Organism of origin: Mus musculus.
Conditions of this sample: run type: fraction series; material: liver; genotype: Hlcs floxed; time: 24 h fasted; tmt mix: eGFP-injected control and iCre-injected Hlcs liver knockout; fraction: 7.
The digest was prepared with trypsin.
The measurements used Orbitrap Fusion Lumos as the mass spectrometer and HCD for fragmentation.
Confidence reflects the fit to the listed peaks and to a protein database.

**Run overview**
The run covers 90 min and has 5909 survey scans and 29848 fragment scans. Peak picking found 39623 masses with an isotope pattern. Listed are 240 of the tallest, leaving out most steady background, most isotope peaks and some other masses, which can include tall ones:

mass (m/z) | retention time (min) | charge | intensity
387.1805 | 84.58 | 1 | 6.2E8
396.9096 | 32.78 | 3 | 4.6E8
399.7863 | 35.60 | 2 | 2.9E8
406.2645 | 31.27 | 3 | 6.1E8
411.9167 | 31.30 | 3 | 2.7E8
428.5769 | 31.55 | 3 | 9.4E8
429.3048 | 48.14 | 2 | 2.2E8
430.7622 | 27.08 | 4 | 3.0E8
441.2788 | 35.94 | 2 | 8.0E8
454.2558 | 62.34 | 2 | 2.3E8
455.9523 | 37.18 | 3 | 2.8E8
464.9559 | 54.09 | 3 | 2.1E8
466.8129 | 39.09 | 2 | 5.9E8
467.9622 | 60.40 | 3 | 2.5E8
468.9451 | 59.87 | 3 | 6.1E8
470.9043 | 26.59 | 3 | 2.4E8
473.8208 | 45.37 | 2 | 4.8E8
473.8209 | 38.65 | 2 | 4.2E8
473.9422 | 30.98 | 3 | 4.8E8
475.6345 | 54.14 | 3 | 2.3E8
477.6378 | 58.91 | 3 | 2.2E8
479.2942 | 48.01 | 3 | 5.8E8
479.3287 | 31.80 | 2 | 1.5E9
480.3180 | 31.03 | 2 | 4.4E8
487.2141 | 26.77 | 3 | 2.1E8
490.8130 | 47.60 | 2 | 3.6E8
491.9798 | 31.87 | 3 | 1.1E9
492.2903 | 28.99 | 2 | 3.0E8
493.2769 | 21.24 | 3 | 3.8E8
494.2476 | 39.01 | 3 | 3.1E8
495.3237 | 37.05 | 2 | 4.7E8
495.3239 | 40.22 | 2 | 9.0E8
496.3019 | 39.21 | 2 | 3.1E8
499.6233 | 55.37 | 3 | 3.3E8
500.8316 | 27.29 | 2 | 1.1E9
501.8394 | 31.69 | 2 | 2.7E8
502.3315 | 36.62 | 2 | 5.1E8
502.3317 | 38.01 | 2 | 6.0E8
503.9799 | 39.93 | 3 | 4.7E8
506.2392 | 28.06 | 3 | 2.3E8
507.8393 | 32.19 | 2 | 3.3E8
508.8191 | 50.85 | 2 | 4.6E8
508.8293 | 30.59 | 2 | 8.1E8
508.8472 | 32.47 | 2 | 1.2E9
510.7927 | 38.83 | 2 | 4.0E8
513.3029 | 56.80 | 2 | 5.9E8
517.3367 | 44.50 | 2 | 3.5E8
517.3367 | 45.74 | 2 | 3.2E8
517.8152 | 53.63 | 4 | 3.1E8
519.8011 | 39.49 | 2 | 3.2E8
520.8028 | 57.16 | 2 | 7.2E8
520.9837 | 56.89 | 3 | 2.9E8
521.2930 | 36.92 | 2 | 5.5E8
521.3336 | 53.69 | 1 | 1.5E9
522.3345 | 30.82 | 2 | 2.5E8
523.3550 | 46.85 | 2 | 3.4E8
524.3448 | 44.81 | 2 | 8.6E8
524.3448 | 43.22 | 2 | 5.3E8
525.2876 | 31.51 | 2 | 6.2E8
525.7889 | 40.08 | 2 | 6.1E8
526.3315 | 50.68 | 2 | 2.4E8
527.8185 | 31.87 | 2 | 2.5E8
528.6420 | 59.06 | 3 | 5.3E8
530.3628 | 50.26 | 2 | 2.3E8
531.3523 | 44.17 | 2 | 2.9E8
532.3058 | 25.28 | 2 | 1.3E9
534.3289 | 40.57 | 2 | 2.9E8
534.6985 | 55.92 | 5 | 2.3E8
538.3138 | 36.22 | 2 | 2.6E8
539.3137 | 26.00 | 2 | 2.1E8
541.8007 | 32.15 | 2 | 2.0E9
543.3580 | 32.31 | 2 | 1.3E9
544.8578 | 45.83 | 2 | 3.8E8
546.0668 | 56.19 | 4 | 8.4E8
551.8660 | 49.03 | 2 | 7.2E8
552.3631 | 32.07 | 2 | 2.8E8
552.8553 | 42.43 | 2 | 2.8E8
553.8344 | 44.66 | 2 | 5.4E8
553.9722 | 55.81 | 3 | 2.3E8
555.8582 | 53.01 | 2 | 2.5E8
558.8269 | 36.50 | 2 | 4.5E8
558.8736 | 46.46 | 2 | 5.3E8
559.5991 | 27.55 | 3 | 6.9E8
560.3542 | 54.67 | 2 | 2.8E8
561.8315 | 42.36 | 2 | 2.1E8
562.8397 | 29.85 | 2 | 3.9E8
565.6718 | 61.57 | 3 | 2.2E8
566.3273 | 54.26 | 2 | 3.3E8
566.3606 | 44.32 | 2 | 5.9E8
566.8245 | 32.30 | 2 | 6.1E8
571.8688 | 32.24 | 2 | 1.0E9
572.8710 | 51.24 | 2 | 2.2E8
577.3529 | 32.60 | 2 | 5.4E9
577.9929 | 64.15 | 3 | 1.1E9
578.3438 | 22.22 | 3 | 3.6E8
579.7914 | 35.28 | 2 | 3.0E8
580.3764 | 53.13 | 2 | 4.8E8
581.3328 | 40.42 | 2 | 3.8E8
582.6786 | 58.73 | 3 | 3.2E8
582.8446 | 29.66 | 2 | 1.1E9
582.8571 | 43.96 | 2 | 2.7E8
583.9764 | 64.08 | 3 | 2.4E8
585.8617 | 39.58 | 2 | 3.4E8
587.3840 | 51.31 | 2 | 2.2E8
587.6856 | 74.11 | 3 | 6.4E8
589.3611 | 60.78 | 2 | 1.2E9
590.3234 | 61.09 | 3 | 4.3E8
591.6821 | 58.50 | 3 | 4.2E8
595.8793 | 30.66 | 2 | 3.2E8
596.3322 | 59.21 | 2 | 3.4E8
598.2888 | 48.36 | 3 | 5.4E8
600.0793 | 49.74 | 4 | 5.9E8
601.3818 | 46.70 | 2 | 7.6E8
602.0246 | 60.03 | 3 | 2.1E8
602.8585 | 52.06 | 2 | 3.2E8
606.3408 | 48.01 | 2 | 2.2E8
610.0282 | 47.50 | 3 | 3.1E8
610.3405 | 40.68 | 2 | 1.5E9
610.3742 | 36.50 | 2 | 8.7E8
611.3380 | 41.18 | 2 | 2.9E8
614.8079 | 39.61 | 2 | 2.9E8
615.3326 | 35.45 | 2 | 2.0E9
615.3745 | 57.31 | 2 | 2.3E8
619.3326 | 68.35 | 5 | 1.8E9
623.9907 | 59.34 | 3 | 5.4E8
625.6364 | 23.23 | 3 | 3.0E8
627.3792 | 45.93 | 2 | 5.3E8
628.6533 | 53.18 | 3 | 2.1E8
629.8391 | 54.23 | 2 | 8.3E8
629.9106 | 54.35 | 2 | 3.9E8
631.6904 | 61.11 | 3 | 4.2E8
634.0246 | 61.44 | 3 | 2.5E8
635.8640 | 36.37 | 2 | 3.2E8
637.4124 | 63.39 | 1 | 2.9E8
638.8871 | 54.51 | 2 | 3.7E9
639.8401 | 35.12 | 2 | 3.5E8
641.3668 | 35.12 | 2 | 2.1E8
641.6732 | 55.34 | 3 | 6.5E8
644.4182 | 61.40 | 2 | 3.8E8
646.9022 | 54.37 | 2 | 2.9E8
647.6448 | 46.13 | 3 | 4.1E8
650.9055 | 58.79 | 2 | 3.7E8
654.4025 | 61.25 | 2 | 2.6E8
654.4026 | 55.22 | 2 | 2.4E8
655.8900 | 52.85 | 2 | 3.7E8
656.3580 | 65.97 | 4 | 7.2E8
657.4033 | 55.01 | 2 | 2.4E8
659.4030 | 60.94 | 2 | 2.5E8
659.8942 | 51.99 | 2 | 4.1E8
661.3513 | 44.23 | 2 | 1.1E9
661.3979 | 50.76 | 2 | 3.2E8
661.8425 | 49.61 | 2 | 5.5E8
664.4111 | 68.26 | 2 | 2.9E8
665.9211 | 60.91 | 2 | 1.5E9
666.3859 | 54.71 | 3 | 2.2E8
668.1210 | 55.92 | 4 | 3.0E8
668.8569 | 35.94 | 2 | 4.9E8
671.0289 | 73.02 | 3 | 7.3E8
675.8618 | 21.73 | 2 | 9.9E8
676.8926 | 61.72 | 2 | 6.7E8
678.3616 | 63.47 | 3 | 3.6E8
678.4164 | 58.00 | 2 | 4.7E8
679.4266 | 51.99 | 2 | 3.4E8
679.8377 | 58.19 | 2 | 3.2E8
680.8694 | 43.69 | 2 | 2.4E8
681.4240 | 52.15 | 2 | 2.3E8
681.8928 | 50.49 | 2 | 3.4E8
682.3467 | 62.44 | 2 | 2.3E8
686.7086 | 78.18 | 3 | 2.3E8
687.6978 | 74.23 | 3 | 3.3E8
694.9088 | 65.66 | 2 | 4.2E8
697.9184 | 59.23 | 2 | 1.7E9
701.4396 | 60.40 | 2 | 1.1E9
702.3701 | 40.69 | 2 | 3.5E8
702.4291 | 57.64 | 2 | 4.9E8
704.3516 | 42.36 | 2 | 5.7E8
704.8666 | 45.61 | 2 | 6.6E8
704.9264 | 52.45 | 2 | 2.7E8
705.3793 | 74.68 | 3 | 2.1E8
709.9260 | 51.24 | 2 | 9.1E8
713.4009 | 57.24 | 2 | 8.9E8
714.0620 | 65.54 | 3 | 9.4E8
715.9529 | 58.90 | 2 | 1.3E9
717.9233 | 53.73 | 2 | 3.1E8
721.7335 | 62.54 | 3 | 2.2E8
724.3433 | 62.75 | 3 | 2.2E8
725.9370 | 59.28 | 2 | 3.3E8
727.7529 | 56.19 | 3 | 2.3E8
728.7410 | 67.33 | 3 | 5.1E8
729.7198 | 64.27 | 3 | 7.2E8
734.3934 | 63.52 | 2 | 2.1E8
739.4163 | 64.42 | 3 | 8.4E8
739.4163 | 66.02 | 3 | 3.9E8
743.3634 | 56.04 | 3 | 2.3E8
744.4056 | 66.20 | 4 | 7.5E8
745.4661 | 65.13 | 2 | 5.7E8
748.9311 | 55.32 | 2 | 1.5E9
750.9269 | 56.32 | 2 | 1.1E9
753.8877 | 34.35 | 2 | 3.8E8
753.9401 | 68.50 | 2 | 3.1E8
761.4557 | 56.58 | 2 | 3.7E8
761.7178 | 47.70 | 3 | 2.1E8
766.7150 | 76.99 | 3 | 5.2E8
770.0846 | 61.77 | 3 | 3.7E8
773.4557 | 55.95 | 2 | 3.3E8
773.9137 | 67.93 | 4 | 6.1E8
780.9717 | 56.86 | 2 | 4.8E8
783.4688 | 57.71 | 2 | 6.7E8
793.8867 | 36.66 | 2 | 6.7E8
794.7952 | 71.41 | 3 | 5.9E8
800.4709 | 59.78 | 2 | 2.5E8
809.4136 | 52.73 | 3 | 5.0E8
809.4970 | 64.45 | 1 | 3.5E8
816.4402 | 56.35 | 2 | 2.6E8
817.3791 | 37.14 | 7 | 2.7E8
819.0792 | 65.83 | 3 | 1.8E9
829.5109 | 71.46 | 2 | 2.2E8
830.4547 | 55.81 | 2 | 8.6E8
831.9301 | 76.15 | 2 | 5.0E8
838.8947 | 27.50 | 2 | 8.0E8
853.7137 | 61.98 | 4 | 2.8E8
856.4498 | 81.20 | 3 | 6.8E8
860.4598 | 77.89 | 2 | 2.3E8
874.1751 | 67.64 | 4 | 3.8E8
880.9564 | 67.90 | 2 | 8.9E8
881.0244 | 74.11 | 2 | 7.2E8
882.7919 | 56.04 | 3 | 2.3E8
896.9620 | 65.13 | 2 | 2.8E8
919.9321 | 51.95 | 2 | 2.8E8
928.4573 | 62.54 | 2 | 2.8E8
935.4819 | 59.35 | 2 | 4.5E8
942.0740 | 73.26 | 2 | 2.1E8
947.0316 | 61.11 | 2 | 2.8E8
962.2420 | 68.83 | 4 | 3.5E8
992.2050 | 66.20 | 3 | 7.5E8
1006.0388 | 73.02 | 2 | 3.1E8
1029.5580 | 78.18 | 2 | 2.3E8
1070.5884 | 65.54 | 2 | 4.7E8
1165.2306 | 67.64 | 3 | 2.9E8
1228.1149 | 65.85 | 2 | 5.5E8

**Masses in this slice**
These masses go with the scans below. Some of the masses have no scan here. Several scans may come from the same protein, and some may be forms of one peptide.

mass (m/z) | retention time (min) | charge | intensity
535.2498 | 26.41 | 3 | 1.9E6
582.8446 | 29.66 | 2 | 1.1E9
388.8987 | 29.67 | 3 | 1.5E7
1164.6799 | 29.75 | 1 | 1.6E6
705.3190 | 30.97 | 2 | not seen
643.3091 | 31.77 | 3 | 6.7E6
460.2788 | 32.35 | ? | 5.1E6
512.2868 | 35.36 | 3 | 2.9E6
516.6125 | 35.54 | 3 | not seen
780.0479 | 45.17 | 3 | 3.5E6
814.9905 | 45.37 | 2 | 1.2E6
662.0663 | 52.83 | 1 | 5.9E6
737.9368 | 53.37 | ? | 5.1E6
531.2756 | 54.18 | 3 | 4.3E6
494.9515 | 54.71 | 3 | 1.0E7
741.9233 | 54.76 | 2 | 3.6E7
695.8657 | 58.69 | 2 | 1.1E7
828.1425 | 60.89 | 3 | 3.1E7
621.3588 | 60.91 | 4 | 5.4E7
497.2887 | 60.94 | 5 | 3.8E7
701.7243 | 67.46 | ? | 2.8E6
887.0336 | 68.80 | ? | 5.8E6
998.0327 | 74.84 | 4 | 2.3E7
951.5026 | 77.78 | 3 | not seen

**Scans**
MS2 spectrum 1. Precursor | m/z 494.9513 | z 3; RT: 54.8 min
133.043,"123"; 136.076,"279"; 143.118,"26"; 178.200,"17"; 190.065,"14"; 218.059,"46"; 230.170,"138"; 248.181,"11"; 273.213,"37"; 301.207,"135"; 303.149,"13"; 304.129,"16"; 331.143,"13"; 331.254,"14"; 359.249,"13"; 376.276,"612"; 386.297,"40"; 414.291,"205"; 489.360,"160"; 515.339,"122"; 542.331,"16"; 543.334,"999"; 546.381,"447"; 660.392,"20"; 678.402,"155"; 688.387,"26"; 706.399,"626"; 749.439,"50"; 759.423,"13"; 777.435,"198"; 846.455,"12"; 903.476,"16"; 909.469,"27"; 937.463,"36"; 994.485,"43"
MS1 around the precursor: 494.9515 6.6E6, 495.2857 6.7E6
Peptide: (+229.16)-ALEYAC(+57.02)GIK(+229.16) 0.99
Source protein: Phospholysine phosphohistidine inorganic pyrophosphate phosphatase (Lhpp, Q9D7I5)
Peaks accounted for:
543.334	b3
706.399	b4
376.276	y1
546.381	y3
136.076	Imm-Y
414.291	b2
777.435	b5
489.360	y2
678.402	a4
230.170	intact tag
301.207	b1
133.043	Imm-C(cam)
515.339	a3
749.439	a5
218.059	int(C(+57.02)G)
994.485	b7
386.297	a2
273.213	a1
937.463	b6
909.469	a6
688.387	b4-H2O
190.065	int(C(+57.02)G-CO)
359.249	y1-NH3
331.143	int(C(+57.02)GI)
759.423	b5-H2O

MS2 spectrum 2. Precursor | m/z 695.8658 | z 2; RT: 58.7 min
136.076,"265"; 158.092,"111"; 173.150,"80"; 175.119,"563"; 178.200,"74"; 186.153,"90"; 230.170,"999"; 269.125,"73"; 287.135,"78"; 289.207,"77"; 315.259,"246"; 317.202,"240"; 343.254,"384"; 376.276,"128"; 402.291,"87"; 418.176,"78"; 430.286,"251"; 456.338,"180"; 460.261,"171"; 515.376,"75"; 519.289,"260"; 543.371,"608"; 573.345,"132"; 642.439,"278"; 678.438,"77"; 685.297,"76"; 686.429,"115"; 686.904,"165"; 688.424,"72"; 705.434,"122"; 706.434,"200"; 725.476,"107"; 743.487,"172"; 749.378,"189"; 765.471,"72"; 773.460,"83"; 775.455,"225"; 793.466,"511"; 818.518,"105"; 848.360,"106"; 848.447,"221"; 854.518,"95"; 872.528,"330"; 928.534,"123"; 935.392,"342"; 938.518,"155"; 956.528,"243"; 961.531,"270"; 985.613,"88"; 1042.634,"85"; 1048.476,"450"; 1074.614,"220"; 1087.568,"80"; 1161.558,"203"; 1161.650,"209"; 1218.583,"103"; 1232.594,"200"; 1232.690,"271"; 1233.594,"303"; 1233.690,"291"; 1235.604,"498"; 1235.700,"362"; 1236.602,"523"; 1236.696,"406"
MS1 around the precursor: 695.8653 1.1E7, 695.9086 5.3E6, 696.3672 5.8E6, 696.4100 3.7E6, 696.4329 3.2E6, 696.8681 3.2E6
Peptide: (+229.16)-LISYSYMER 0.99
Source protein: Epoxide hydrolase 1 (Ephx1, Q9D379)
Peaks accounted for:
230.170	intact tag
543.371	b3
175.119	y1
793.466	b5
1048.476	y8
343.254	b1
935.392	y7
136.076	Imm-Y
315.259	a1
956.528	b6
775.455	b5-H2O
706.434	b4
456.338	b2
938.518	b6-H2O
928.534	a6
158.092	y1-NH3
848.360	y6
1087.568	b7
418.176	y3-NH3
287.135	y2-NH3
678.438	a4
685.297	y5
515.376	a3
688.424	b4-H2O
765.471	a5
Probably mixed in: (+229.16)-SLLVTELGSSR (2+), giving b2 430.286, y5 519.289, b4 642.439, b5 743.487, y7 749.378, y8 848.447, b6 872.528, y9 961.531, b7 985.613, b8 1042.634, y10 1074.614

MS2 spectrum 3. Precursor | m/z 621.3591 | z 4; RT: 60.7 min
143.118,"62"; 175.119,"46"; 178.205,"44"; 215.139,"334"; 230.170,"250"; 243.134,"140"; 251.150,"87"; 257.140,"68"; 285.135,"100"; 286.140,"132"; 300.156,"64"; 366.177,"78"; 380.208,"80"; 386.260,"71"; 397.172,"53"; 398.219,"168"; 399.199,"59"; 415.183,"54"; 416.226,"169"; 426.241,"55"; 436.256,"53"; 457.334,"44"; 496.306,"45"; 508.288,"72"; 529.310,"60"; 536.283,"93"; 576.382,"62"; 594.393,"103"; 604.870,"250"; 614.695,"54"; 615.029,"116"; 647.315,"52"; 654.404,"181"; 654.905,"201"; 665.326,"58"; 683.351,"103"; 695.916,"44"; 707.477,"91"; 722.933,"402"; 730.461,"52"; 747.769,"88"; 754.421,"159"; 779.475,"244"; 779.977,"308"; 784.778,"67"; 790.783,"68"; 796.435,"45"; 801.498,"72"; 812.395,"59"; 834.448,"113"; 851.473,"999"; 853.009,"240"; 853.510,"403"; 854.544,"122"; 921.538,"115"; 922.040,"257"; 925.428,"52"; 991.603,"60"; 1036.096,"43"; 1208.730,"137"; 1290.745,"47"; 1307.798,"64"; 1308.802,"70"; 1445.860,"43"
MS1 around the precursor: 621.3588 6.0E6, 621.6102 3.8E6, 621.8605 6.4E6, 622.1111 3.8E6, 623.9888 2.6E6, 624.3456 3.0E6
Peptide: IEGLDIHFIHVK(+229.16)PPQLPSGR 0.99
Source protein: Epoxide hydrolase 1 (Ephx1, Q9D379)
Peaks accounted for:
851.473	y8
853.510	y13^2 13C
722.933	y11^2
215.139	a2
779.977	y12^2 13C
230.170	intact tag
604.870	y9^2
779.475	y12^2
853.009	y13^2
654.905	y10^2 13C
654.404	y10^2
416.226	y4
398.219	y4-H2O
754.421	y7
243.134	b2
1208.730	y9
286.140	int(GLD)
615.029	y14^3 13C
921.538	y14^2
834.448	y8-NH3
594.393	int(HVK(+229.16))
285.135	int(HF)
707.477	int(IHVK(+229.16))
251.150	int(IH)
366.177	int(DIH)
1308.802	y10 13C
257.140	int(HF-CO)
300.156	b3
1307.798	y10
529.310	y5
399.199	y4-NH3
426.241	y8^2
614.695	y14^3
415.183	int(EGLD)
436.256	int(PPQL)
175.119	y1
457.334	int(VK(+229.16))

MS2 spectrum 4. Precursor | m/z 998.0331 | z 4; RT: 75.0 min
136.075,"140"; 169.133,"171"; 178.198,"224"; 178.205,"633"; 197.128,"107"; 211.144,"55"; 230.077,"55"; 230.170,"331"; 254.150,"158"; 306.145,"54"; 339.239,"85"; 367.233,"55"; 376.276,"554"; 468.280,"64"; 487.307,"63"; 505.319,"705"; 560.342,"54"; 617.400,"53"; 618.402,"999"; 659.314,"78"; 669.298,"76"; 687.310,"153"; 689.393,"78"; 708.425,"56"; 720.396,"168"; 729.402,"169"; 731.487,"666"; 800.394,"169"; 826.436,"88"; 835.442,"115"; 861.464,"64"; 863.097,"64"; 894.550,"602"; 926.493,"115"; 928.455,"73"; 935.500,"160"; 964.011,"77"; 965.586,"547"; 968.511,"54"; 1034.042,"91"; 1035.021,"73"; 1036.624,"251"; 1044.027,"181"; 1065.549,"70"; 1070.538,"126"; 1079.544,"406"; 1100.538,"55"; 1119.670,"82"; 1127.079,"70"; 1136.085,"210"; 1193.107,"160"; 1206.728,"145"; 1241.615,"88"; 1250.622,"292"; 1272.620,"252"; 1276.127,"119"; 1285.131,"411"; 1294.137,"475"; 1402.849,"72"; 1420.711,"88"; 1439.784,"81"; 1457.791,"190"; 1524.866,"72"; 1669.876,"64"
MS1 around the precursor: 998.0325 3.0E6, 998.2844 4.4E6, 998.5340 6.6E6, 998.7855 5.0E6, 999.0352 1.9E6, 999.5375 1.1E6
Peptide: ESGYLHIQATK(+229.16)PDTVGC(+57.02)ALNDSPVGLAAYILEK(+229.16) 0.99
Source protein: Epoxide hydrolase 1 (Ephx1, Q9D379)
Peaks accounted for:
618.402	y3
505.319	y2
731.487	y4
894.550	y5
376.276	y1
965.586	y6
1294.137	b22^2
1285.131	b22-H2O^2
1079.544	b18^2
230.170	intact tag
1250.622	b21^2
1036.624	y7
1136.085	b19^2
1457.791	b11
1044.027	b17^2
169.133	int(PV-CO)
729.402	b11^2
800.394	b7
720.396	b11-H2O^2
935.500	b15^2
1193.107	b20^2
254.150	int(PVG)
687.310	b6
1206.728	y9
136.075	Imm-Y
1070.538	b18-H2O^2
926.493	b15-H2O^2
835.442	b13^2
197.128	int(PV)
1420.711	b25^2
1241.615	b21-H2O^2
826.436	b13-H2O^2
1439.784	b11-H2O
659.314	a6
964.011	b16^2
669.298	b6-H2O
928.455	b8
1035.021	b17-H2O^2
1402.849	y11
1127.079	b19-H2O^2
863.097	b22^3
1669.876	b13
487.307	y2-H2O
230.077	int(ND)
367.233	int(PVGL)
1100.538	b10
306.145	int(AAY)

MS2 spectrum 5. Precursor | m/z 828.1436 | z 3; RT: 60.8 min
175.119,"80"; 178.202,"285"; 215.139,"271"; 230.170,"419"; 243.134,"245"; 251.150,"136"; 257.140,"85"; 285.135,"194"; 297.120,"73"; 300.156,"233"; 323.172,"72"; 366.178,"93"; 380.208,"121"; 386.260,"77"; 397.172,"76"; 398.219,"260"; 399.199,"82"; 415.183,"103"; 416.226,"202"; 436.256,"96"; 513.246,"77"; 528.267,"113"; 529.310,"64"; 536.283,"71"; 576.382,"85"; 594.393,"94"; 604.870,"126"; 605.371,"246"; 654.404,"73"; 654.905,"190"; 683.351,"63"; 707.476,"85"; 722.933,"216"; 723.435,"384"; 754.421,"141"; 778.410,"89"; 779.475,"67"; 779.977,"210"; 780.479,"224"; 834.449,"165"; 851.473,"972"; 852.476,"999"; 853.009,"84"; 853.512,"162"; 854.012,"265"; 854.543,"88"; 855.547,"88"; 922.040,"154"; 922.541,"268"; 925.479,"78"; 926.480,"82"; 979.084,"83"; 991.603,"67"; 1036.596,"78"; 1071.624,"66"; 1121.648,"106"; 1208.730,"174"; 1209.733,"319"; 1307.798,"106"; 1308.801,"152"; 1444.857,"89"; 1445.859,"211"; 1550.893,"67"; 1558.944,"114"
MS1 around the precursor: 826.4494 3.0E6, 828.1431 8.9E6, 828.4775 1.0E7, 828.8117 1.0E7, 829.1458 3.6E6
Same neutral mass as scan 3, in a different charge state and at about the same time. The peaks in common include that scan's y8, y9, y9^2, y10, y10^2, y11^2, y12^2 and y13^2.
Peptide: IEGLDIHFIHVK(+229.16)PPQLPSGR 0.99
Source protein: Epoxide hydrolase 1 (Ephx1, Q9D379)
Peaks accounted for:
852.476	y8 13C
851.473	y8
230.170	intact tag
215.139	a2
854.012	y13^2 13C2
398.219	y4-H2O
243.134	b2
300.156	b3
722.933	y11^2
416.226	y4
1208.730	y9
834.449	y8-NH3
853.512	y13^2 13C
1308.801	y10 13C
754.421	y7
604.870	y9^2
528.267	b5
1307.798	y10
415.183	int(EGLD)
436.256	int(PPQL)
594.393	int(HVK(+229.16))
366.178	int(DIH)
1444.857	y11
778.410	b7
707.476	int(IHVK(+229.16))
853.009	y13^2
399.199	y4-NH3
926.480	b8 13C
175.119	y1
925.479	b8
513.246	int(DIHF)
654.404	y10^2
323.172	int(PPQ)
779.475	y12^2
529.310	y5

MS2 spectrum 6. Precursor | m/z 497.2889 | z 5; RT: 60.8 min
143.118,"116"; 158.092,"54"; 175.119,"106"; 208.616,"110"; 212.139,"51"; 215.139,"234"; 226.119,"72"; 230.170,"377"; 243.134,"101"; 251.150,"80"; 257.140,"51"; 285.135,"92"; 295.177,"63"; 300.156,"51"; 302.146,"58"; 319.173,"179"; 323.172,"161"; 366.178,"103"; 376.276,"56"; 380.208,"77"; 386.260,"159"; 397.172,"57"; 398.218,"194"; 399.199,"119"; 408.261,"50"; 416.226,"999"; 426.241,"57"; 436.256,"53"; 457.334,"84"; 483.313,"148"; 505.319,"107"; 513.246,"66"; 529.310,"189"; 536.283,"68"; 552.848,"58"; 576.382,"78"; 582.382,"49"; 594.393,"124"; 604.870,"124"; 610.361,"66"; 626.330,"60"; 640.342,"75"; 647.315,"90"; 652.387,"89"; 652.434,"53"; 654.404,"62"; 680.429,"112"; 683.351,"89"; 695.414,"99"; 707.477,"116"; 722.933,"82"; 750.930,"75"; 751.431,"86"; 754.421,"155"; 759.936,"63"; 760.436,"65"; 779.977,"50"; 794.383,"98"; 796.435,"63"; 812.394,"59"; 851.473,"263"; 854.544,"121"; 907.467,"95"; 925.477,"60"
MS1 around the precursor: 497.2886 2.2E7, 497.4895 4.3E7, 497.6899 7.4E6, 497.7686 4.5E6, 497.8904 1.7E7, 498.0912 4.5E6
Same neutral mass as scan 3, at another charge and at about the same time. The peaks in common include scan 3's y4, y5, y7, y8, y8^2, y9^2, y10^2 and y11^2.
Peptide: IEGLDIHFIHVK(+229.16)PPQLPSGR 0.99
Source protein: Epoxide hydrolase 1 (Ephx1, Q9D379)
Peaks accounted for:
416.226	y4
230.170	intact tag
851.473	y8
215.139	a2
398.218	y4-H2O
529.310	y5
319.173	y3
323.172	int(PPQ)
754.421	y7
604.870	y9^2
594.393	int(HVK(+229.16))
399.199	y4-NH3
707.477	int(IHVK(+229.16))
680.429	int(K(+229.16)PPQ)
208.616	y4^2
175.119	y1
366.178	int(DIH)
243.134	b2
907.467	b8-H2O
285.135	int(HF)
652.387	y15^3
457.334	int(VK(+229.16))
722.933	y11^2
251.150	int(IH)
640.342	y6-NH3
226.119	int(PQ)
513.246	int(DIHF)
654.404	y10^2
925.477	b8
302.146	y3-NH3
426.241	y8^2
158.092	y1-NH3
436.256	int(PPQL)
257.140	int(HF-CO)
300.156	b3

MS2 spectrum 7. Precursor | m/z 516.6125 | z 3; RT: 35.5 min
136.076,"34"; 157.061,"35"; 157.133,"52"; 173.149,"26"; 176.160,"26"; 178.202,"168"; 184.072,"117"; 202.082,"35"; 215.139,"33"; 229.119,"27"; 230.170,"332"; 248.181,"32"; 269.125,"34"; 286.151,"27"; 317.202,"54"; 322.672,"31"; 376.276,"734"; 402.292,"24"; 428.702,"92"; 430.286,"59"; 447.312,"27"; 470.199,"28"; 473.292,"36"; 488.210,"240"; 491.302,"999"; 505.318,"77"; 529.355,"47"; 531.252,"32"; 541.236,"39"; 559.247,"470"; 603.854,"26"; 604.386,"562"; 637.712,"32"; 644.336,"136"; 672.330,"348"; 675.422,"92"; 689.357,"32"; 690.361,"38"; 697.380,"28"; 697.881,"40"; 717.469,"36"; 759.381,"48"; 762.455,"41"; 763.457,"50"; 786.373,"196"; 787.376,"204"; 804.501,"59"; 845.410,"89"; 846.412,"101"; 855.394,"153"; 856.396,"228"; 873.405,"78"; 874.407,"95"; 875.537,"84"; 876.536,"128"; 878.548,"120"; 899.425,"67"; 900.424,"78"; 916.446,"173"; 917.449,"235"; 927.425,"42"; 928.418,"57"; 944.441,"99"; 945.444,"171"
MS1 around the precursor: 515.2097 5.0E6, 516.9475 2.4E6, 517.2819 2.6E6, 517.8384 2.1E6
Peptide: ERSDALNSAIDK(+229.16) 0.99
Source protein: Catenin alpha-1 (Ctnna1, P26231)
Peaks accounted for:
491.302	y2
376.276	y1
604.386	y3
559.247	b5
672.330	b6
230.170	intact tag
488.210	b4
786.373	b7
916.446	a9
855.394	b8-H2O
644.336	a6
184.072	int(NS-H2O)
944.441	b9
675.422	y4
845.410	a8
873.405	b8
927.425	b9-NH3
762.455	y5
541.236	b5-H2O
473.292	y2-H2O
202.082	int(NS)
269.125	b2-NH3
531.252	a5
470.199	b4-H2O
229.119	int(ID)
286.151	b2

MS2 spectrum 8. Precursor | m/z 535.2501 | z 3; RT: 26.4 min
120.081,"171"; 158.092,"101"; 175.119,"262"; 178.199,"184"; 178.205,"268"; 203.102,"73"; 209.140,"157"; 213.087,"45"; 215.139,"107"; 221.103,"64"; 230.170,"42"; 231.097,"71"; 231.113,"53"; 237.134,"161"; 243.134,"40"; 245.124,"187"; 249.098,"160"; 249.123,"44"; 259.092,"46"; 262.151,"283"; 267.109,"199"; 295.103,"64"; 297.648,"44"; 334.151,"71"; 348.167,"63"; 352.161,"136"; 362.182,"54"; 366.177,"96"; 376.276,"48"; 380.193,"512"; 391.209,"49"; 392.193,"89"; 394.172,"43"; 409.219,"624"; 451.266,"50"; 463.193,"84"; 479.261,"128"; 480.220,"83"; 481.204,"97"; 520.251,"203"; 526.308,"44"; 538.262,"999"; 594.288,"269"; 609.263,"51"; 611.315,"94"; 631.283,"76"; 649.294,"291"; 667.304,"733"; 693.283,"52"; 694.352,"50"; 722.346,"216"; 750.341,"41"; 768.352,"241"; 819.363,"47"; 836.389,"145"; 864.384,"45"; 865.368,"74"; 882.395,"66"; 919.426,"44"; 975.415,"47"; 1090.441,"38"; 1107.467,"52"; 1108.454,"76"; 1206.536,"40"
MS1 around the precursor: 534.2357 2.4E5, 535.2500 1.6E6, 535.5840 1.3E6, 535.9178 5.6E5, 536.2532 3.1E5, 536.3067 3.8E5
Peptide: IEHVDQNTEEFSR 0.99
Source protein: Protein mono-ADP-ribosyltransferase PARP4 (Parp4, E9PYK3)
Peaks accounted for:
538.262	y4
667.304	y5
409.219	y3
380.193	b3
649.294	y5-H2O
262.151	y2
594.288	b5
175.119	y1
768.352	y6
722.346	b6
520.251	y4-H2O
267.109	int(EH)
245.124	y2-NH3
120.081	Imm-F
237.134	int(HV)
249.098	int(EH-H2O)
209.140	int(HV-CO)
836.389	b7
352.161	int(HVD)
479.261	b4
215.139	a2
158.092	y1-NH3
481.204	int(EHVD)
366.177	int(EHV)
392.193	y3-NH3
480.220	int(HVDQ)
1108.454	y9-NH3
865.368	y7-NH3
203.102	int(TE-CO)
231.097	int(TE)
882.395	y7
348.167	int(EHV-H2O)
362.182	b3-H2O
1107.467	y9-H2O
694.352	a6
451.266	a4
391.209	y3-H2O
819.363	b7-NH3
259.092	int(EE)
864.384	y7-H2O
213.087	int(TE-H2O)
919.426	b8-H2O
297.648	b5^2
750.341	y6-H2O
1206.536	y10-H2O
243.134	b2

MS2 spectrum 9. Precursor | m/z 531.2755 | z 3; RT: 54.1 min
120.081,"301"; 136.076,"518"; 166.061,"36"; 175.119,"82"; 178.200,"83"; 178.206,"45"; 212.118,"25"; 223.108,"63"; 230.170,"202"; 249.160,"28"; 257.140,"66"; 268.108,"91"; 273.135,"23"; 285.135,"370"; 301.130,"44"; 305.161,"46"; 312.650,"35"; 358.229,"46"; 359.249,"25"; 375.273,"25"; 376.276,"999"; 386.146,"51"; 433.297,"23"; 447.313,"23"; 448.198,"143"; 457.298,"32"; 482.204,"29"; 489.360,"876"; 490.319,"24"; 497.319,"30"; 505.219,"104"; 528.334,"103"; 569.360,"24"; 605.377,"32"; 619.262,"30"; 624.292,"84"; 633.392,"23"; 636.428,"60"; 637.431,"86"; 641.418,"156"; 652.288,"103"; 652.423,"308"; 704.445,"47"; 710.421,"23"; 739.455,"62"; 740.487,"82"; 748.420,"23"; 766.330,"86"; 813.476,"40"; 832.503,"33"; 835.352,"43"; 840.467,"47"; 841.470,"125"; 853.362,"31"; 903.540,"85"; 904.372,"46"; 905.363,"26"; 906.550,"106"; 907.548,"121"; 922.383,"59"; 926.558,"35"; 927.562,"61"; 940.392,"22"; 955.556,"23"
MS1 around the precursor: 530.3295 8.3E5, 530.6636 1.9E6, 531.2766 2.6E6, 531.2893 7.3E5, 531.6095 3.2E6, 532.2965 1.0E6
Peptide: FHYGFNSSYLK(+229.16) 0.99
Source protein: Epoxide hydrolase 1 (Ephx1, Q9D379)
Peaks accounted for:
376.276	y1
489.360	y2
136.076	Imm-Y
285.135	b2
652.423	y3
120.081	Imm-F
230.170	intact tag
448.198	b3
505.219	b4
652.288	b5
766.330	b6
624.292	a5
257.140	a2
739.455	y4
922.383	b8-H2O
301.130	int(HY)
835.352	b7-H2O
853.362	b7
482.204	int(YGFN)
359.249	y1-NH3
273.135	int(HY-CO)
940.392	b8

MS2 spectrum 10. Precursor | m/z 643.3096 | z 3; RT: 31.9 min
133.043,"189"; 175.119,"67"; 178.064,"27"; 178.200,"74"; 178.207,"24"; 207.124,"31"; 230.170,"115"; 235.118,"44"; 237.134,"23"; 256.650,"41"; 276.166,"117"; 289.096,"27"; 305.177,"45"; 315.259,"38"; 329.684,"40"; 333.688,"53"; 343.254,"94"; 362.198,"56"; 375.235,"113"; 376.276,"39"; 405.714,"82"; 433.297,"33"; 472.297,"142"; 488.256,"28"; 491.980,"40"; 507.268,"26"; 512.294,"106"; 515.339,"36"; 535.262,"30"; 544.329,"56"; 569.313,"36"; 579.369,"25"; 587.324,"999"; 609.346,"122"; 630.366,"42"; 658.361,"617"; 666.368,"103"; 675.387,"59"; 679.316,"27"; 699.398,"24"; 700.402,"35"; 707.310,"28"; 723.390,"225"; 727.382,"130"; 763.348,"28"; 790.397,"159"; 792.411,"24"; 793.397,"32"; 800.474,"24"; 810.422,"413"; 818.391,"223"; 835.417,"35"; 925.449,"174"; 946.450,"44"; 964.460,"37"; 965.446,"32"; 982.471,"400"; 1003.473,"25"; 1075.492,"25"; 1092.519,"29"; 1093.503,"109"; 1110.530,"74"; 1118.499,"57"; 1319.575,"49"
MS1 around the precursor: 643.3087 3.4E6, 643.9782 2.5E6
Peptide: (+229.16)-LEDAC(+57.02)QGDSGGPHVTR 0.99
Source protein: Coagulation factor X (F10, O88947)
Peaks accounted for:
587.324	b3
658.361	b4
810.422	y8
982.471	y10
723.390	y7
818.391	b5
133.043	Imm-C(cam)
925.449	y9
790.397	a5
472.297	b2
609.346	y5
276.166	y2
230.170	intact tag
375.235	y3
1093.503	y11-NH3
512.294	y4
666.368	y6
343.254	b1
405.714	y8^2
1110.530	y11
175.119	y1
1118.499	b8
362.198	y7^2
333.688	y6^2
1319.575	b11
305.177	y5^2
235.118	int(PH)
946.450	b6
630.366	a4
256.650	y4^2
315.259	a1
964.460	y10-H2O
569.313	b3-H2O
965.446	y10-NH3
793.397	y8-NH3
207.124	int(PH-CO)
1092.519	y11-H2O
289.096	int(C(+57.02)Q)
1003.473	b7
792.411	y8-H2O
237.134	int(HV)

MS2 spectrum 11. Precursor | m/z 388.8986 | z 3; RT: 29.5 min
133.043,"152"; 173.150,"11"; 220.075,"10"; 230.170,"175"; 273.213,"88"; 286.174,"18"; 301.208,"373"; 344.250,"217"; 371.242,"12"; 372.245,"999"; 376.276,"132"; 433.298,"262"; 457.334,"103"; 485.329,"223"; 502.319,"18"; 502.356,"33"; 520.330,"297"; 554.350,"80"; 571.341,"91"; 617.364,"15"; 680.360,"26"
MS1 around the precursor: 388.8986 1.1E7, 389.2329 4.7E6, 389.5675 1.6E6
Peptide: (+229.16)-AAIC(+57.02)SGK(+229.16) 0.99
Source protein: Glyceraldehyde-3-phosphate dehydrogenase (Gapdh, P16858)
Peaks accounted for:
372.245	b2
301.208	b1
520.330	y3
433.298	y2
485.329	b3
344.250	a2
230.170	intact tag
133.043	Imm-C(cam)
376.276	y1
457.334	a3
273.213	a1
680.360	y4
502.319	y3-H2O

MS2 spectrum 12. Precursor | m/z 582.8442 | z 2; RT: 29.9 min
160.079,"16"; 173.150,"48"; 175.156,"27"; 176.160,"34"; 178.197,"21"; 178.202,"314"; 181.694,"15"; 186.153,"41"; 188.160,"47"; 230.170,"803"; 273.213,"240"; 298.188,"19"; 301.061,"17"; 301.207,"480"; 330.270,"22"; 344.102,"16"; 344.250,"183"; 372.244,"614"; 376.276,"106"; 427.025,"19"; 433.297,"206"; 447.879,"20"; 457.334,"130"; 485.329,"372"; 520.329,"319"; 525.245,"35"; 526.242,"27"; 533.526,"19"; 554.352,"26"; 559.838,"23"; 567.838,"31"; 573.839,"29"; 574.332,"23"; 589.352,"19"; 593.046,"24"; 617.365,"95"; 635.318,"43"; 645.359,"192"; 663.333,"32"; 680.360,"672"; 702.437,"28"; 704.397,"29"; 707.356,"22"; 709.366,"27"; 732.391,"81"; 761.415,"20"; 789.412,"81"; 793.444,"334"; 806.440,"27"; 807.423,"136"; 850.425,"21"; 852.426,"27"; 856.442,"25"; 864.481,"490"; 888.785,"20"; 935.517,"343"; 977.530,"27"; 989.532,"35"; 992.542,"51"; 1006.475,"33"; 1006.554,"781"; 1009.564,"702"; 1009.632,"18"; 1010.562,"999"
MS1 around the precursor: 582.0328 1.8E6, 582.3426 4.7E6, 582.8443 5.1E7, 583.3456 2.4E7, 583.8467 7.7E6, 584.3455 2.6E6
Same neutral mass as scan 11, at another charge and at about the same time. Recurring here: scan 11's b1, b2, b3, y1, y2, y3 and y4.
Peptide: (+229.16)-AAIC(+57.02)SGK(+229.16) 0.99
Source protein: Glyceraldehyde-3-phosphate dehydrogenase (Gapdh, P16858)
Peaks accounted for:
230.170	intact tag
680.360	y4
372.244	b2
864.481	y6
301.207	b1
485.329	b3
793.444	y5
520.329	y3
273.213	a1
433.297	y2
645.359	b4
344.250	a2
457.334	a3
376.276	y1
617.365	a4
732.391	b5
789.412	b6
663.333	y4-NH3
573.839	precursor-H2O^2
704.397	a5
574.332	precursor-NH3^2
761.415	a6

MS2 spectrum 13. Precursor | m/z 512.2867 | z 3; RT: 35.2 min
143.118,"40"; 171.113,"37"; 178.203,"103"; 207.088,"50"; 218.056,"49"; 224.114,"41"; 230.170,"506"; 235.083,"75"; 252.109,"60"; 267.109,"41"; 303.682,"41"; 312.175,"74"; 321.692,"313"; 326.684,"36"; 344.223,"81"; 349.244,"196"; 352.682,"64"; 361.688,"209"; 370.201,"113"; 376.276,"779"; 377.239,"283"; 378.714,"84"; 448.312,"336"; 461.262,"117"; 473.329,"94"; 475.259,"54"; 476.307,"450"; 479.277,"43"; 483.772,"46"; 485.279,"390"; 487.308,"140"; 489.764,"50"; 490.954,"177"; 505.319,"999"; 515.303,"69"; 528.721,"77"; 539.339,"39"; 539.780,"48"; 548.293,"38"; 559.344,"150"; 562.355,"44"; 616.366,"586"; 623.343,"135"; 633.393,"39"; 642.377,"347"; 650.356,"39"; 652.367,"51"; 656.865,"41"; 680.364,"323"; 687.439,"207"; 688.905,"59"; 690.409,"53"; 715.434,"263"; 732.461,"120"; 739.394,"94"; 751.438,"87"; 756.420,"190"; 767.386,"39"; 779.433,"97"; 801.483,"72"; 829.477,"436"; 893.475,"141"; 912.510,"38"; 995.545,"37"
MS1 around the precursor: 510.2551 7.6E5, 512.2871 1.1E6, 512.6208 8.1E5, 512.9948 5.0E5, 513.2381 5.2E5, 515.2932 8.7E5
Peptide: (+229.16)-FVM(+15.99)GVNHEK(+229.16) 0.99
Source protein: Glyceraldehyde-3-phosphate dehydrogenase (Gapdh, P16858)
Peaks accounted for:
505.319	y2
376.276	y1
616.366	b4-CH4SO
230.170	intact tag
476.307	b2
829.477	b6-CH4SO
642.377	y3
448.312	a2
680.364	b4
321.692	y3^2
377.239	b1
715.434	b5-CH4SO
349.244	a1
756.420	y4
490.954	precursor-CH4SO^3
559.344	b3-CH4SO
893.475	b6
487.308	y2-H2O
623.343	b3
370.201	y4-NH3^2
779.433	b5
739.394	y4-NH3
751.438	a5
378.714	y4^2
252.109	int(NH)
652.367	a4
224.114	int(NH-CO)
267.109	int(HE)
912.510	y6
995.545	y7-CH4SO

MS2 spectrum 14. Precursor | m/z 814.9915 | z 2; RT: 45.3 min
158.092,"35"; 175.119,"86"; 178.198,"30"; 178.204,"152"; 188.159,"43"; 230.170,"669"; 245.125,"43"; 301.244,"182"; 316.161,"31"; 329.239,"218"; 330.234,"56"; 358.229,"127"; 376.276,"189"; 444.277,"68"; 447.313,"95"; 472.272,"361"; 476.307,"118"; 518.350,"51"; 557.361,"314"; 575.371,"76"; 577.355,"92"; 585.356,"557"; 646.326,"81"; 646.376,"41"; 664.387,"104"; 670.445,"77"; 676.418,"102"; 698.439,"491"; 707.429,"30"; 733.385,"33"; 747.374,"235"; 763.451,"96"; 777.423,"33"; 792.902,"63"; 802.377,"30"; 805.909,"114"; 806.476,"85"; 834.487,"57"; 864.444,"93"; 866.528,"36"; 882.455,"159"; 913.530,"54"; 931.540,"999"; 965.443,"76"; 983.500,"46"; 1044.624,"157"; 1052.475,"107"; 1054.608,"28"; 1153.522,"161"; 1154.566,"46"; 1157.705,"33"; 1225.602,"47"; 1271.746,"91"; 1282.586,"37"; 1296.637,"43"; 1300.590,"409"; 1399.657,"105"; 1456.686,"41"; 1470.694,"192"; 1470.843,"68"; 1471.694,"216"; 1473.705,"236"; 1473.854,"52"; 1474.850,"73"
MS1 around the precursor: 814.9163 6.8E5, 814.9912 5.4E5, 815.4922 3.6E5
Peptide: (+229.16)-QNIIPASTGAAK(+229.16) 0.99
Source protein: Glyceraldehyde-3-phosphate dehydrogenase (Gapdh, P16858)
Peaks accounted for:
931.540	y8
230.170	intact tag
585.356	b3
698.439	b4
472.272	b2
557.361	a3
376.276	y1
1044.624	y9
358.229	b1
676.418	y5
763.451	y6
447.313	y2
1271.746	y11
806.476	precursor-NH3^2
670.445	a4
575.371	y4
444.277	a2
834.487	y7
330.234	a1
913.530	y8-H2O
518.350	y3
866.528	b6
1157.705	y10
1054.608	b8

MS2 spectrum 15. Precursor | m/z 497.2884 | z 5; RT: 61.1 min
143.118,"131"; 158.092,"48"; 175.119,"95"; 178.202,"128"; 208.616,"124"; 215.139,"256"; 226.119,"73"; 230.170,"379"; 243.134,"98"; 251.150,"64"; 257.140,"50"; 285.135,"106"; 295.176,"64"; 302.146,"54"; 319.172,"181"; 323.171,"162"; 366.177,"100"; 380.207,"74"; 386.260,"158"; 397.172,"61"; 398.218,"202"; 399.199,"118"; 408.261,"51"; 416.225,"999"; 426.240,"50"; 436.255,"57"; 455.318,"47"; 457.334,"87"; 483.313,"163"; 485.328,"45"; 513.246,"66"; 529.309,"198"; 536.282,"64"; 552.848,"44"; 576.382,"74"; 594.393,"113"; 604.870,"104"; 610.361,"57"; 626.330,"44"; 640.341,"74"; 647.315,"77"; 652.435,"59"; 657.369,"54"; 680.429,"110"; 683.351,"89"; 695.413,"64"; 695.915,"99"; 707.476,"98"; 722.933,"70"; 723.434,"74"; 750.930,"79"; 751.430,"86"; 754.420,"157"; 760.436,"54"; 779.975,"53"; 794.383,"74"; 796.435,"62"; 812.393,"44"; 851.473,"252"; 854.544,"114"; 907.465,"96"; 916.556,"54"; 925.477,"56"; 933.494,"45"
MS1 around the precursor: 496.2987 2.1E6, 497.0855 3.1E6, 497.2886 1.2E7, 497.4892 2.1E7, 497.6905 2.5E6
The same neutral mass as scan 3, at another charge and at about the same time. Shared peaks include scan 3's y1, y4, y5, y7, y8, y8^2, y9^2 and y11^2.
Peptide: IEGLDIHFIHVK(+229.16)PPQLPSGR 0.99
Source protein: Epoxide hydrolase 1 (Ephx1, Q9D379)
Peaks accounted for:
416.225	y4
230.170	intact tag
215.139	a2
851.473	y8
398.218	y4-H2O
529.309	y5
319.172	y3
323.171	int(PPQ)
754.420	y7
208.616	y4^2
399.199	y4-NH3
594.393	int(HVK(+229.16))
680.429	int(K(+229.16)PPQ)
285.135	int(HF)
604.870	y9^2
366.177	int(DIH)
243.134	b2
707.476	int(IHVK(+229.16))
907.465	b8-H2O
175.119	y1
457.334	int(VK(+229.16))
640.341	y6-NH3
723.434	y11^2 13C
226.119	int(PQ)
722.933	y11^2
513.246	int(DIHF)
251.150	int(IH)
436.255	int(PPQL)
925.477	b8
302.146	y3-NH3
657.369	y6
426.240	y8^2
257.140	int(HF-CO)
158.092	y1-NH3
455.318	int(K(+229.16)P)

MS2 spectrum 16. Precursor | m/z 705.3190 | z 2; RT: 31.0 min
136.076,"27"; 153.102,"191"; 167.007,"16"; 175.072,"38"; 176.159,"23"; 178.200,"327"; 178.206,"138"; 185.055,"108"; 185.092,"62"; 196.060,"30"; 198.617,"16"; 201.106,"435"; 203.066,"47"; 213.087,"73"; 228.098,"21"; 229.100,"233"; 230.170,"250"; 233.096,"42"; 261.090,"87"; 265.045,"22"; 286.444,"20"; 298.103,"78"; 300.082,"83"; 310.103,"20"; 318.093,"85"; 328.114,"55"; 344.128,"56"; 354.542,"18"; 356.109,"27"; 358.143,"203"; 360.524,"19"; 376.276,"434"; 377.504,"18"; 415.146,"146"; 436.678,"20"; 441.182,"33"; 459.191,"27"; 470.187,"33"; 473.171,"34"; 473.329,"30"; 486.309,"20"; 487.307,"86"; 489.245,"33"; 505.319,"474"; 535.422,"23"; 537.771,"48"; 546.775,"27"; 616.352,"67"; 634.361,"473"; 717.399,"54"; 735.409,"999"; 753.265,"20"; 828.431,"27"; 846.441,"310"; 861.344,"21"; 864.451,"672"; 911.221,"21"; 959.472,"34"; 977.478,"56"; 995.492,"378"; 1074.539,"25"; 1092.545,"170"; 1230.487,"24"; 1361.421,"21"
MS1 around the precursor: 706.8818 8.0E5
Peptide: DSDPMETEEK(+229.16) 0.99
Source protein: 26S proteasome non-ATPase regulatory subunit 1 (Psmd1, Q3TXS7)
Peaks accounted for:
735.409	y4
864.451	y5
505.319	y2
634.361	y3
201.106	int(PM-CO)
376.276	y1
995.492	y6
846.441	y5-H2O
230.170	intact tag
229.100	int(PM)
358.143	int(PME)
1092.545	y7
415.146	b4
185.055	b2-H2O
261.090	int(ME)
487.307	y2-H2O
318.093	b3
300.082	b3-H2O
213.087	int(DP)
616.352	y3-H2O
185.092	int(DP-CO)
977.478	y6-H2O
344.128	int(DPM)
717.399	y4-H2O
537.771	y7-H2O^2
203.066	b2
233.096	int(ME-CO)
175.072	a2
473.171	int(DPME)
489.245	y6-H2O^2
546.775	y7^2
459.191	int(PMET)
1074.539	y7-H2O

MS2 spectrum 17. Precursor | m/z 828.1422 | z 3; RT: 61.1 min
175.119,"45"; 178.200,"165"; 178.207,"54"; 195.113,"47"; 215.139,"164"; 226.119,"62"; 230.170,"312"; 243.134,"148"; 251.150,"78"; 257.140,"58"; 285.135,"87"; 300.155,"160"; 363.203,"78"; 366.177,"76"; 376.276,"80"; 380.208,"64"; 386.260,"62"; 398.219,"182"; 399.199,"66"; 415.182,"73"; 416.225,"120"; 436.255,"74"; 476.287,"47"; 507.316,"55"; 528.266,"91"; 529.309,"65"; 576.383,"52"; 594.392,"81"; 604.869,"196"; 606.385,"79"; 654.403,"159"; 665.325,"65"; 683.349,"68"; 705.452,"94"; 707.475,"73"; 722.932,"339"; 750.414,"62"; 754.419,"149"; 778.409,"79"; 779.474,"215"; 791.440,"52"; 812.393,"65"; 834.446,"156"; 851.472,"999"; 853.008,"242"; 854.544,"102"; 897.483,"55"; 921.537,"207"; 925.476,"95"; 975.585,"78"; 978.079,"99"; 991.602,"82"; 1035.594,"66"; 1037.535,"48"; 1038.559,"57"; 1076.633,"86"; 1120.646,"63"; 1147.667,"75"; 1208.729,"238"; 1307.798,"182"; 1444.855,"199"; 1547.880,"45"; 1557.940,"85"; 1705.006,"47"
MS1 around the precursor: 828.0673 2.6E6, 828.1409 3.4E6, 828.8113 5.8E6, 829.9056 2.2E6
Same neutral mass as scan 15, at another charge and at about the same time. Recurring here: that scan's b8, y1, y4, y5, y7, y8, y9^2 and y11^2.
Peptide: IEGLDIHFIHVK(+229.16)PPQLPSGR 0.99
Source protein: Epoxide hydrolase 1 (Ephx1, Q9D379)
Peaks accounted for:
851.472	y8
722.932	y11^2
230.170	intact tag
853.008	y13^2
1208.729	y9
779.474	y12^2
921.537	y14^2
1444.855	y11
604.869	y9^2
1307.798	y10
398.219	y4-H2O
215.139	a2
300.155	b3
654.403	y10^2
834.446	y8-NH3
754.419	y7
243.134	b2
416.225	y4
978.079	y15^2
925.476	b8
528.266	b5
285.135	int(HF)
1557.940	y12
594.392	int(HVK(+229.16))
778.409	b7
251.150	int(IH)
366.177	int(DIH)
436.255	int(PPQL)
415.182	int(EGLD)
707.475	int(IHVK(+229.16))
399.199	y4-NH3
1035.594	y16^2
529.309	y5
1120.646	y18^2
226.119	int(PQ)
750.414	a7
257.140	int(HF-CO)
1038.559	b9
897.483	a8
195.113	int(PP)
1705.006	y13
175.119	y1

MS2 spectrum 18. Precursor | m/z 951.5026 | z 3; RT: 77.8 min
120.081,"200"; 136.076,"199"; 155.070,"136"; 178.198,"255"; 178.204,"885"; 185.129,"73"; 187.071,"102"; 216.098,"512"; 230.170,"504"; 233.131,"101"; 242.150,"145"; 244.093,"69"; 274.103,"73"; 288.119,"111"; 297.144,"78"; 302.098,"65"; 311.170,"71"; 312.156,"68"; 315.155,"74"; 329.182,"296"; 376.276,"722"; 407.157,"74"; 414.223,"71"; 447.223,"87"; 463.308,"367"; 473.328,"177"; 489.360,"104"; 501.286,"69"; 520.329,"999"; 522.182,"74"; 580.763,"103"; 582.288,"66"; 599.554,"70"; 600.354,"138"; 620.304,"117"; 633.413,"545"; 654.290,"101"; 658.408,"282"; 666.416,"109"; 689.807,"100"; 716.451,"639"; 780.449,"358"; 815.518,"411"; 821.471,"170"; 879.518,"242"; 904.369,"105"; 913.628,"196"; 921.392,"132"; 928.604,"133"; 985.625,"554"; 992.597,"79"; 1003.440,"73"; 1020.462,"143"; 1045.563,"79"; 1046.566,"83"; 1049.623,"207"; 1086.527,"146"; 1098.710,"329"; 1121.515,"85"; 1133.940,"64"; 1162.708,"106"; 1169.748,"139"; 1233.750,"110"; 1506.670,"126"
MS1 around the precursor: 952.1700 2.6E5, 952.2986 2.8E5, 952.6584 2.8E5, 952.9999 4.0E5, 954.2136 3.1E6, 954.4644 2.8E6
Peptide: TNLYQDDAVTGEAAGLALGLVM(+15.99)LGSK(+229.16) 0.99
Source protein: 26S proteasome non-ATPase regulatory subunit 1 (Psmd1, Q3TXS7)
Peaks accounted for:
520.329	y3
376.276	y1
716.451	y5-CH4SO
985.625	y8-CH4SO
633.413	y4
216.098	b2
230.170	intact tag
815.518	y6-CH4SO
463.308	y2
780.449	y5
1098.710	y9-CH4SO
329.182	b3
879.518	y6
1049.623	y8
136.076	Imm-Y
242.150	int(AGL)
1020.462	b9
1169.748	y10-CH4SO
928.604	y7-CH4SO
921.392	b8
1506.670	b15
620.304	b5
288.119	int(TGE)
1233.750	y10
1162.708	y9
904.369	b8-NH3
187.071	int(DA)
1121.515	b10
992.597	y7
407.157	int(YQD)
522.182	int(YQDD)
1003.440	b9-NH3
185.129	int(LA)
311.170	b3-H2O
244.093	int(QD)
312.156	b3-NH3
302.098	int(DDA)

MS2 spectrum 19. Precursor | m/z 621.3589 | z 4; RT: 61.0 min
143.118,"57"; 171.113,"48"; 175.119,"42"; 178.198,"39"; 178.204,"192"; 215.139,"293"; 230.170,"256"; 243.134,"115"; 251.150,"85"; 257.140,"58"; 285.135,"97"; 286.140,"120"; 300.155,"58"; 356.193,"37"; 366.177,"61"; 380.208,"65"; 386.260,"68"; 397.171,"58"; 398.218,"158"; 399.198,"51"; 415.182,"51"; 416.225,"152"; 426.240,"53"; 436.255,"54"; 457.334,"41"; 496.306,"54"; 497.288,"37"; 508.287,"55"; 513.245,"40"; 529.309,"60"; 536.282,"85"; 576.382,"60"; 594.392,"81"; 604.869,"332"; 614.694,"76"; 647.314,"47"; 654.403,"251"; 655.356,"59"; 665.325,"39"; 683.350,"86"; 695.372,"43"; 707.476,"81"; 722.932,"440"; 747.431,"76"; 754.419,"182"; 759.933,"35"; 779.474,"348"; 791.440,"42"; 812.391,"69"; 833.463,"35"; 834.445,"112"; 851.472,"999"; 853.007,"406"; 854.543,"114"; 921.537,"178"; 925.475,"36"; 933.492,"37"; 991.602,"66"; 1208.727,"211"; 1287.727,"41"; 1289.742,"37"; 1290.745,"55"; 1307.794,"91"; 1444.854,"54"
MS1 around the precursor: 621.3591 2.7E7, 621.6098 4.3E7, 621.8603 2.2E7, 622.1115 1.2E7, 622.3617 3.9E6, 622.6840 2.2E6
The same precursor as scan 3 and at about the same time. The peaks in common include scan 3's y9^2, y10, y10^2, y11^2, y12^2, y13^2, y14^2 and y14^3.
Peptide: IEGLDIHFIHVK(+229.16)PPQLPSGR 0.99
Source protein: Epoxide hydrolase 1 (Ephx1, Q9D379)
Peaks accounted for:
851.472	y8
722.932	y11^2
853.007	y13^2
779.474	y12^2
604.869	y9^2
215.139	a2
230.170	intact tag
654.403	y10^2
1208.727	y9
754.419	y7
921.537	y14^2
398.218	y4-H2O
416.225	y4
286.140	int(GLD)
243.134	b2
834.445	y8-NH3
285.135	int(HF)
1307.794	y10
251.150	int(IH)
707.476	int(IHVK(+229.16))
594.392	int(HVK(+229.16))
747.431	y18^3
614.694	y14^3
366.177	int(DIH)
529.309	y5
257.140	int(HF-CO)
300.155	b3
143.118	int(GL-CO)
436.255	int(PPQL)
1444.854	y11
426.240	y8^2
399.198	y4-NH3
415.182	int(EGLD)
171.113	int(GL)
175.119	y1
457.334	int(VK(+229.16))
513.245	int(DIHF)
497.288	int(FIHV)
925.475	b8
833.463	y8-H2O

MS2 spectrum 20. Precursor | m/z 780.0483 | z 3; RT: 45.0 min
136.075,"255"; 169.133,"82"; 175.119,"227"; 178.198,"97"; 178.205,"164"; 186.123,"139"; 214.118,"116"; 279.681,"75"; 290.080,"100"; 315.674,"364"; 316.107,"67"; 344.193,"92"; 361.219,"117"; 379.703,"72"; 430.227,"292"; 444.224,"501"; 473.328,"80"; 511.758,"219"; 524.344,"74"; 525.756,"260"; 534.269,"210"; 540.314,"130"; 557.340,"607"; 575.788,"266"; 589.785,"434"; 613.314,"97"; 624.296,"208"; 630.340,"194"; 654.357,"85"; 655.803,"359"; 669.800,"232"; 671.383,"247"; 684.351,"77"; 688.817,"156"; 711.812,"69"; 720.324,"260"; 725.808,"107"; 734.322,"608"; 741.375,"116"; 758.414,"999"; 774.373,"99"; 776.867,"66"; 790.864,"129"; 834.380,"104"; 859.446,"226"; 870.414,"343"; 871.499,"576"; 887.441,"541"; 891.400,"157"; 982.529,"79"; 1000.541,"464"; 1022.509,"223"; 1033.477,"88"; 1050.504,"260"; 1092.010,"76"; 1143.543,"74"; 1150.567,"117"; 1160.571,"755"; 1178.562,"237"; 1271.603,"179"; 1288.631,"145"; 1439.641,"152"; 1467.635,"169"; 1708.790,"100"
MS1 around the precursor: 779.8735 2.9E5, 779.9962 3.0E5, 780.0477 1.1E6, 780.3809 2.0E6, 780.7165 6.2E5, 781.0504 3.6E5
Peptide: (+229.16)-REDAGEYQC(+57.02)EISNPVSVR 0.99
Source protein: Cell adhesion molecule CEACAM1 (Ceacam1, P31809)
Peaks accounted for:
1160.571	y10
734.322	b10^2
557.340	y5
871.499	y8
887.441	b6
444.224	b6^2
1000.541	y9
589.785	b8^2
315.674	b3^2
870.414	b6-NH3
1050.504	b7
525.756	b7^2
136.075	Imm-Y
671.383	y6
1178.562	b8
669.800	b9^2
175.119	y1
859.446	a6
1022.509	a7
630.340	b3
1271.603	y11-NH3
1467.635	b10
891.400	b13^2
1439.641	a10
1288.631	y11
540.314	y5-NH3
790.864	b11^2
361.219	y3
1150.567	a8
741.375	b5-NH3
725.808	b10-NH3^2
834.380	b12^2
1708.790	y15
290.080	int(C(+57.02)E)
774.373	precursor-NH3^3
613.314	b3-NH3
344.193	y3-NH3
1033.477	b7-NH3
654.357	y6-NH3
982.529	y9-H2O
684.351	b4-NH3
1143.543	y10-NH3
379.703	b5^2

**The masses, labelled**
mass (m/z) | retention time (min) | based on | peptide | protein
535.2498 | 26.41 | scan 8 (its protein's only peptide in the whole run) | IEHVDQNTEEFSR | Parp4 (rests on one peptide)
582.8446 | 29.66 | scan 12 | (+229.16)-AAIC(+57.02)SGK(+229.16) | Gapdh
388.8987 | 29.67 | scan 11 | (+229.16)-AAIC(+57.02)SGK(+229.16) | Gapdh
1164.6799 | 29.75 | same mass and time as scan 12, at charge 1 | (+229.16)-AAIC(+57.02)SGK(+229.16) | Gapdh
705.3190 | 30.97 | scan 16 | DSDPMETEEK(+229.16) | Psmd1
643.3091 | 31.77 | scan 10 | (+229.16)-LEDAC(+57.02)QGDSGGPHVTR | F10
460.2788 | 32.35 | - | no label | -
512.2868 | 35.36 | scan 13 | (+229.16)-FVM(+15.99)GVNHEK(+229.16) | Gapdh
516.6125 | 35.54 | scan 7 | ERSDALNSAIDK(+229.16) | Ctnna1
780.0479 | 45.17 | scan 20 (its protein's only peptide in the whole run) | (+229.16)-REDAGEYQC(+57.02)EISNPVSVR | Ceacam1 (rests on one peptide)
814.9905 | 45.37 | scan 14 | (+229.16)-QNIIPASTGAAK(+229.16) | Gapdh
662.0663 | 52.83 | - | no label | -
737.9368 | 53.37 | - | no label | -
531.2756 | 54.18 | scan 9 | FHYGFNSSYLK(+229.16) | Ephx1
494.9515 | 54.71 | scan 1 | (+229.16)-ALEYAC(+57.02)GIK(+229.16) | Lhpp
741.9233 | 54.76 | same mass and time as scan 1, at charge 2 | (+229.16)-ALEYAC(+57.02)GIK(+229.16) | Lhpp
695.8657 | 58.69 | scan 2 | (+229.16)-LISYSYMER | Ephx1
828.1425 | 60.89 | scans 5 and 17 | IEGLDIHFIHVK(+229.16)PPQLPSGR | Ephx1
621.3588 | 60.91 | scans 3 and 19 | IEGLDIHFIHVK(+229.16)PPQLPSGR | Ephx1
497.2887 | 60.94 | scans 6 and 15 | IEGLDIHFIHVK(+229.16)PPQLPSGR | Ephx1
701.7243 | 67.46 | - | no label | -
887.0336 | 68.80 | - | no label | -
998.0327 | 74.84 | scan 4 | ESGYLHIQATK(+229.16)PDTVGC(+57.02)ALNDSPVGLAAYILEK(+229.16) | Ephx1
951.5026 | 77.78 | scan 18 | TNLYQDDAVTGEAAGLALGLVM(+15.99)LGSK(+229.16) | Psmd1

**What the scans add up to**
- Scans 2, 3, 4, 5, 6, 9, 15, 17 and 19: 4 peptides of Epoxide hydrolase 1 (Ephx1, Q9D379). These scans cover residues 81-91, 120-139, 296-328 and 420-428 of its 455 residues.
- Scans 11, 12, 13 and 14: 3 peptides of Glyceraldehyde-3-phosphate dehydrogenase (Gapdh, P16858). These scans cover residues 19-25, 129-137 and 202-213 of its 333 residues.
- Scans 16 and 18: 2 peptides of 26S proteasome non-ATPase regulatory subunit 1 (Psmd1, Q3TXS7). These scans cover residues 293-302 and 499-524 of its 953 residues.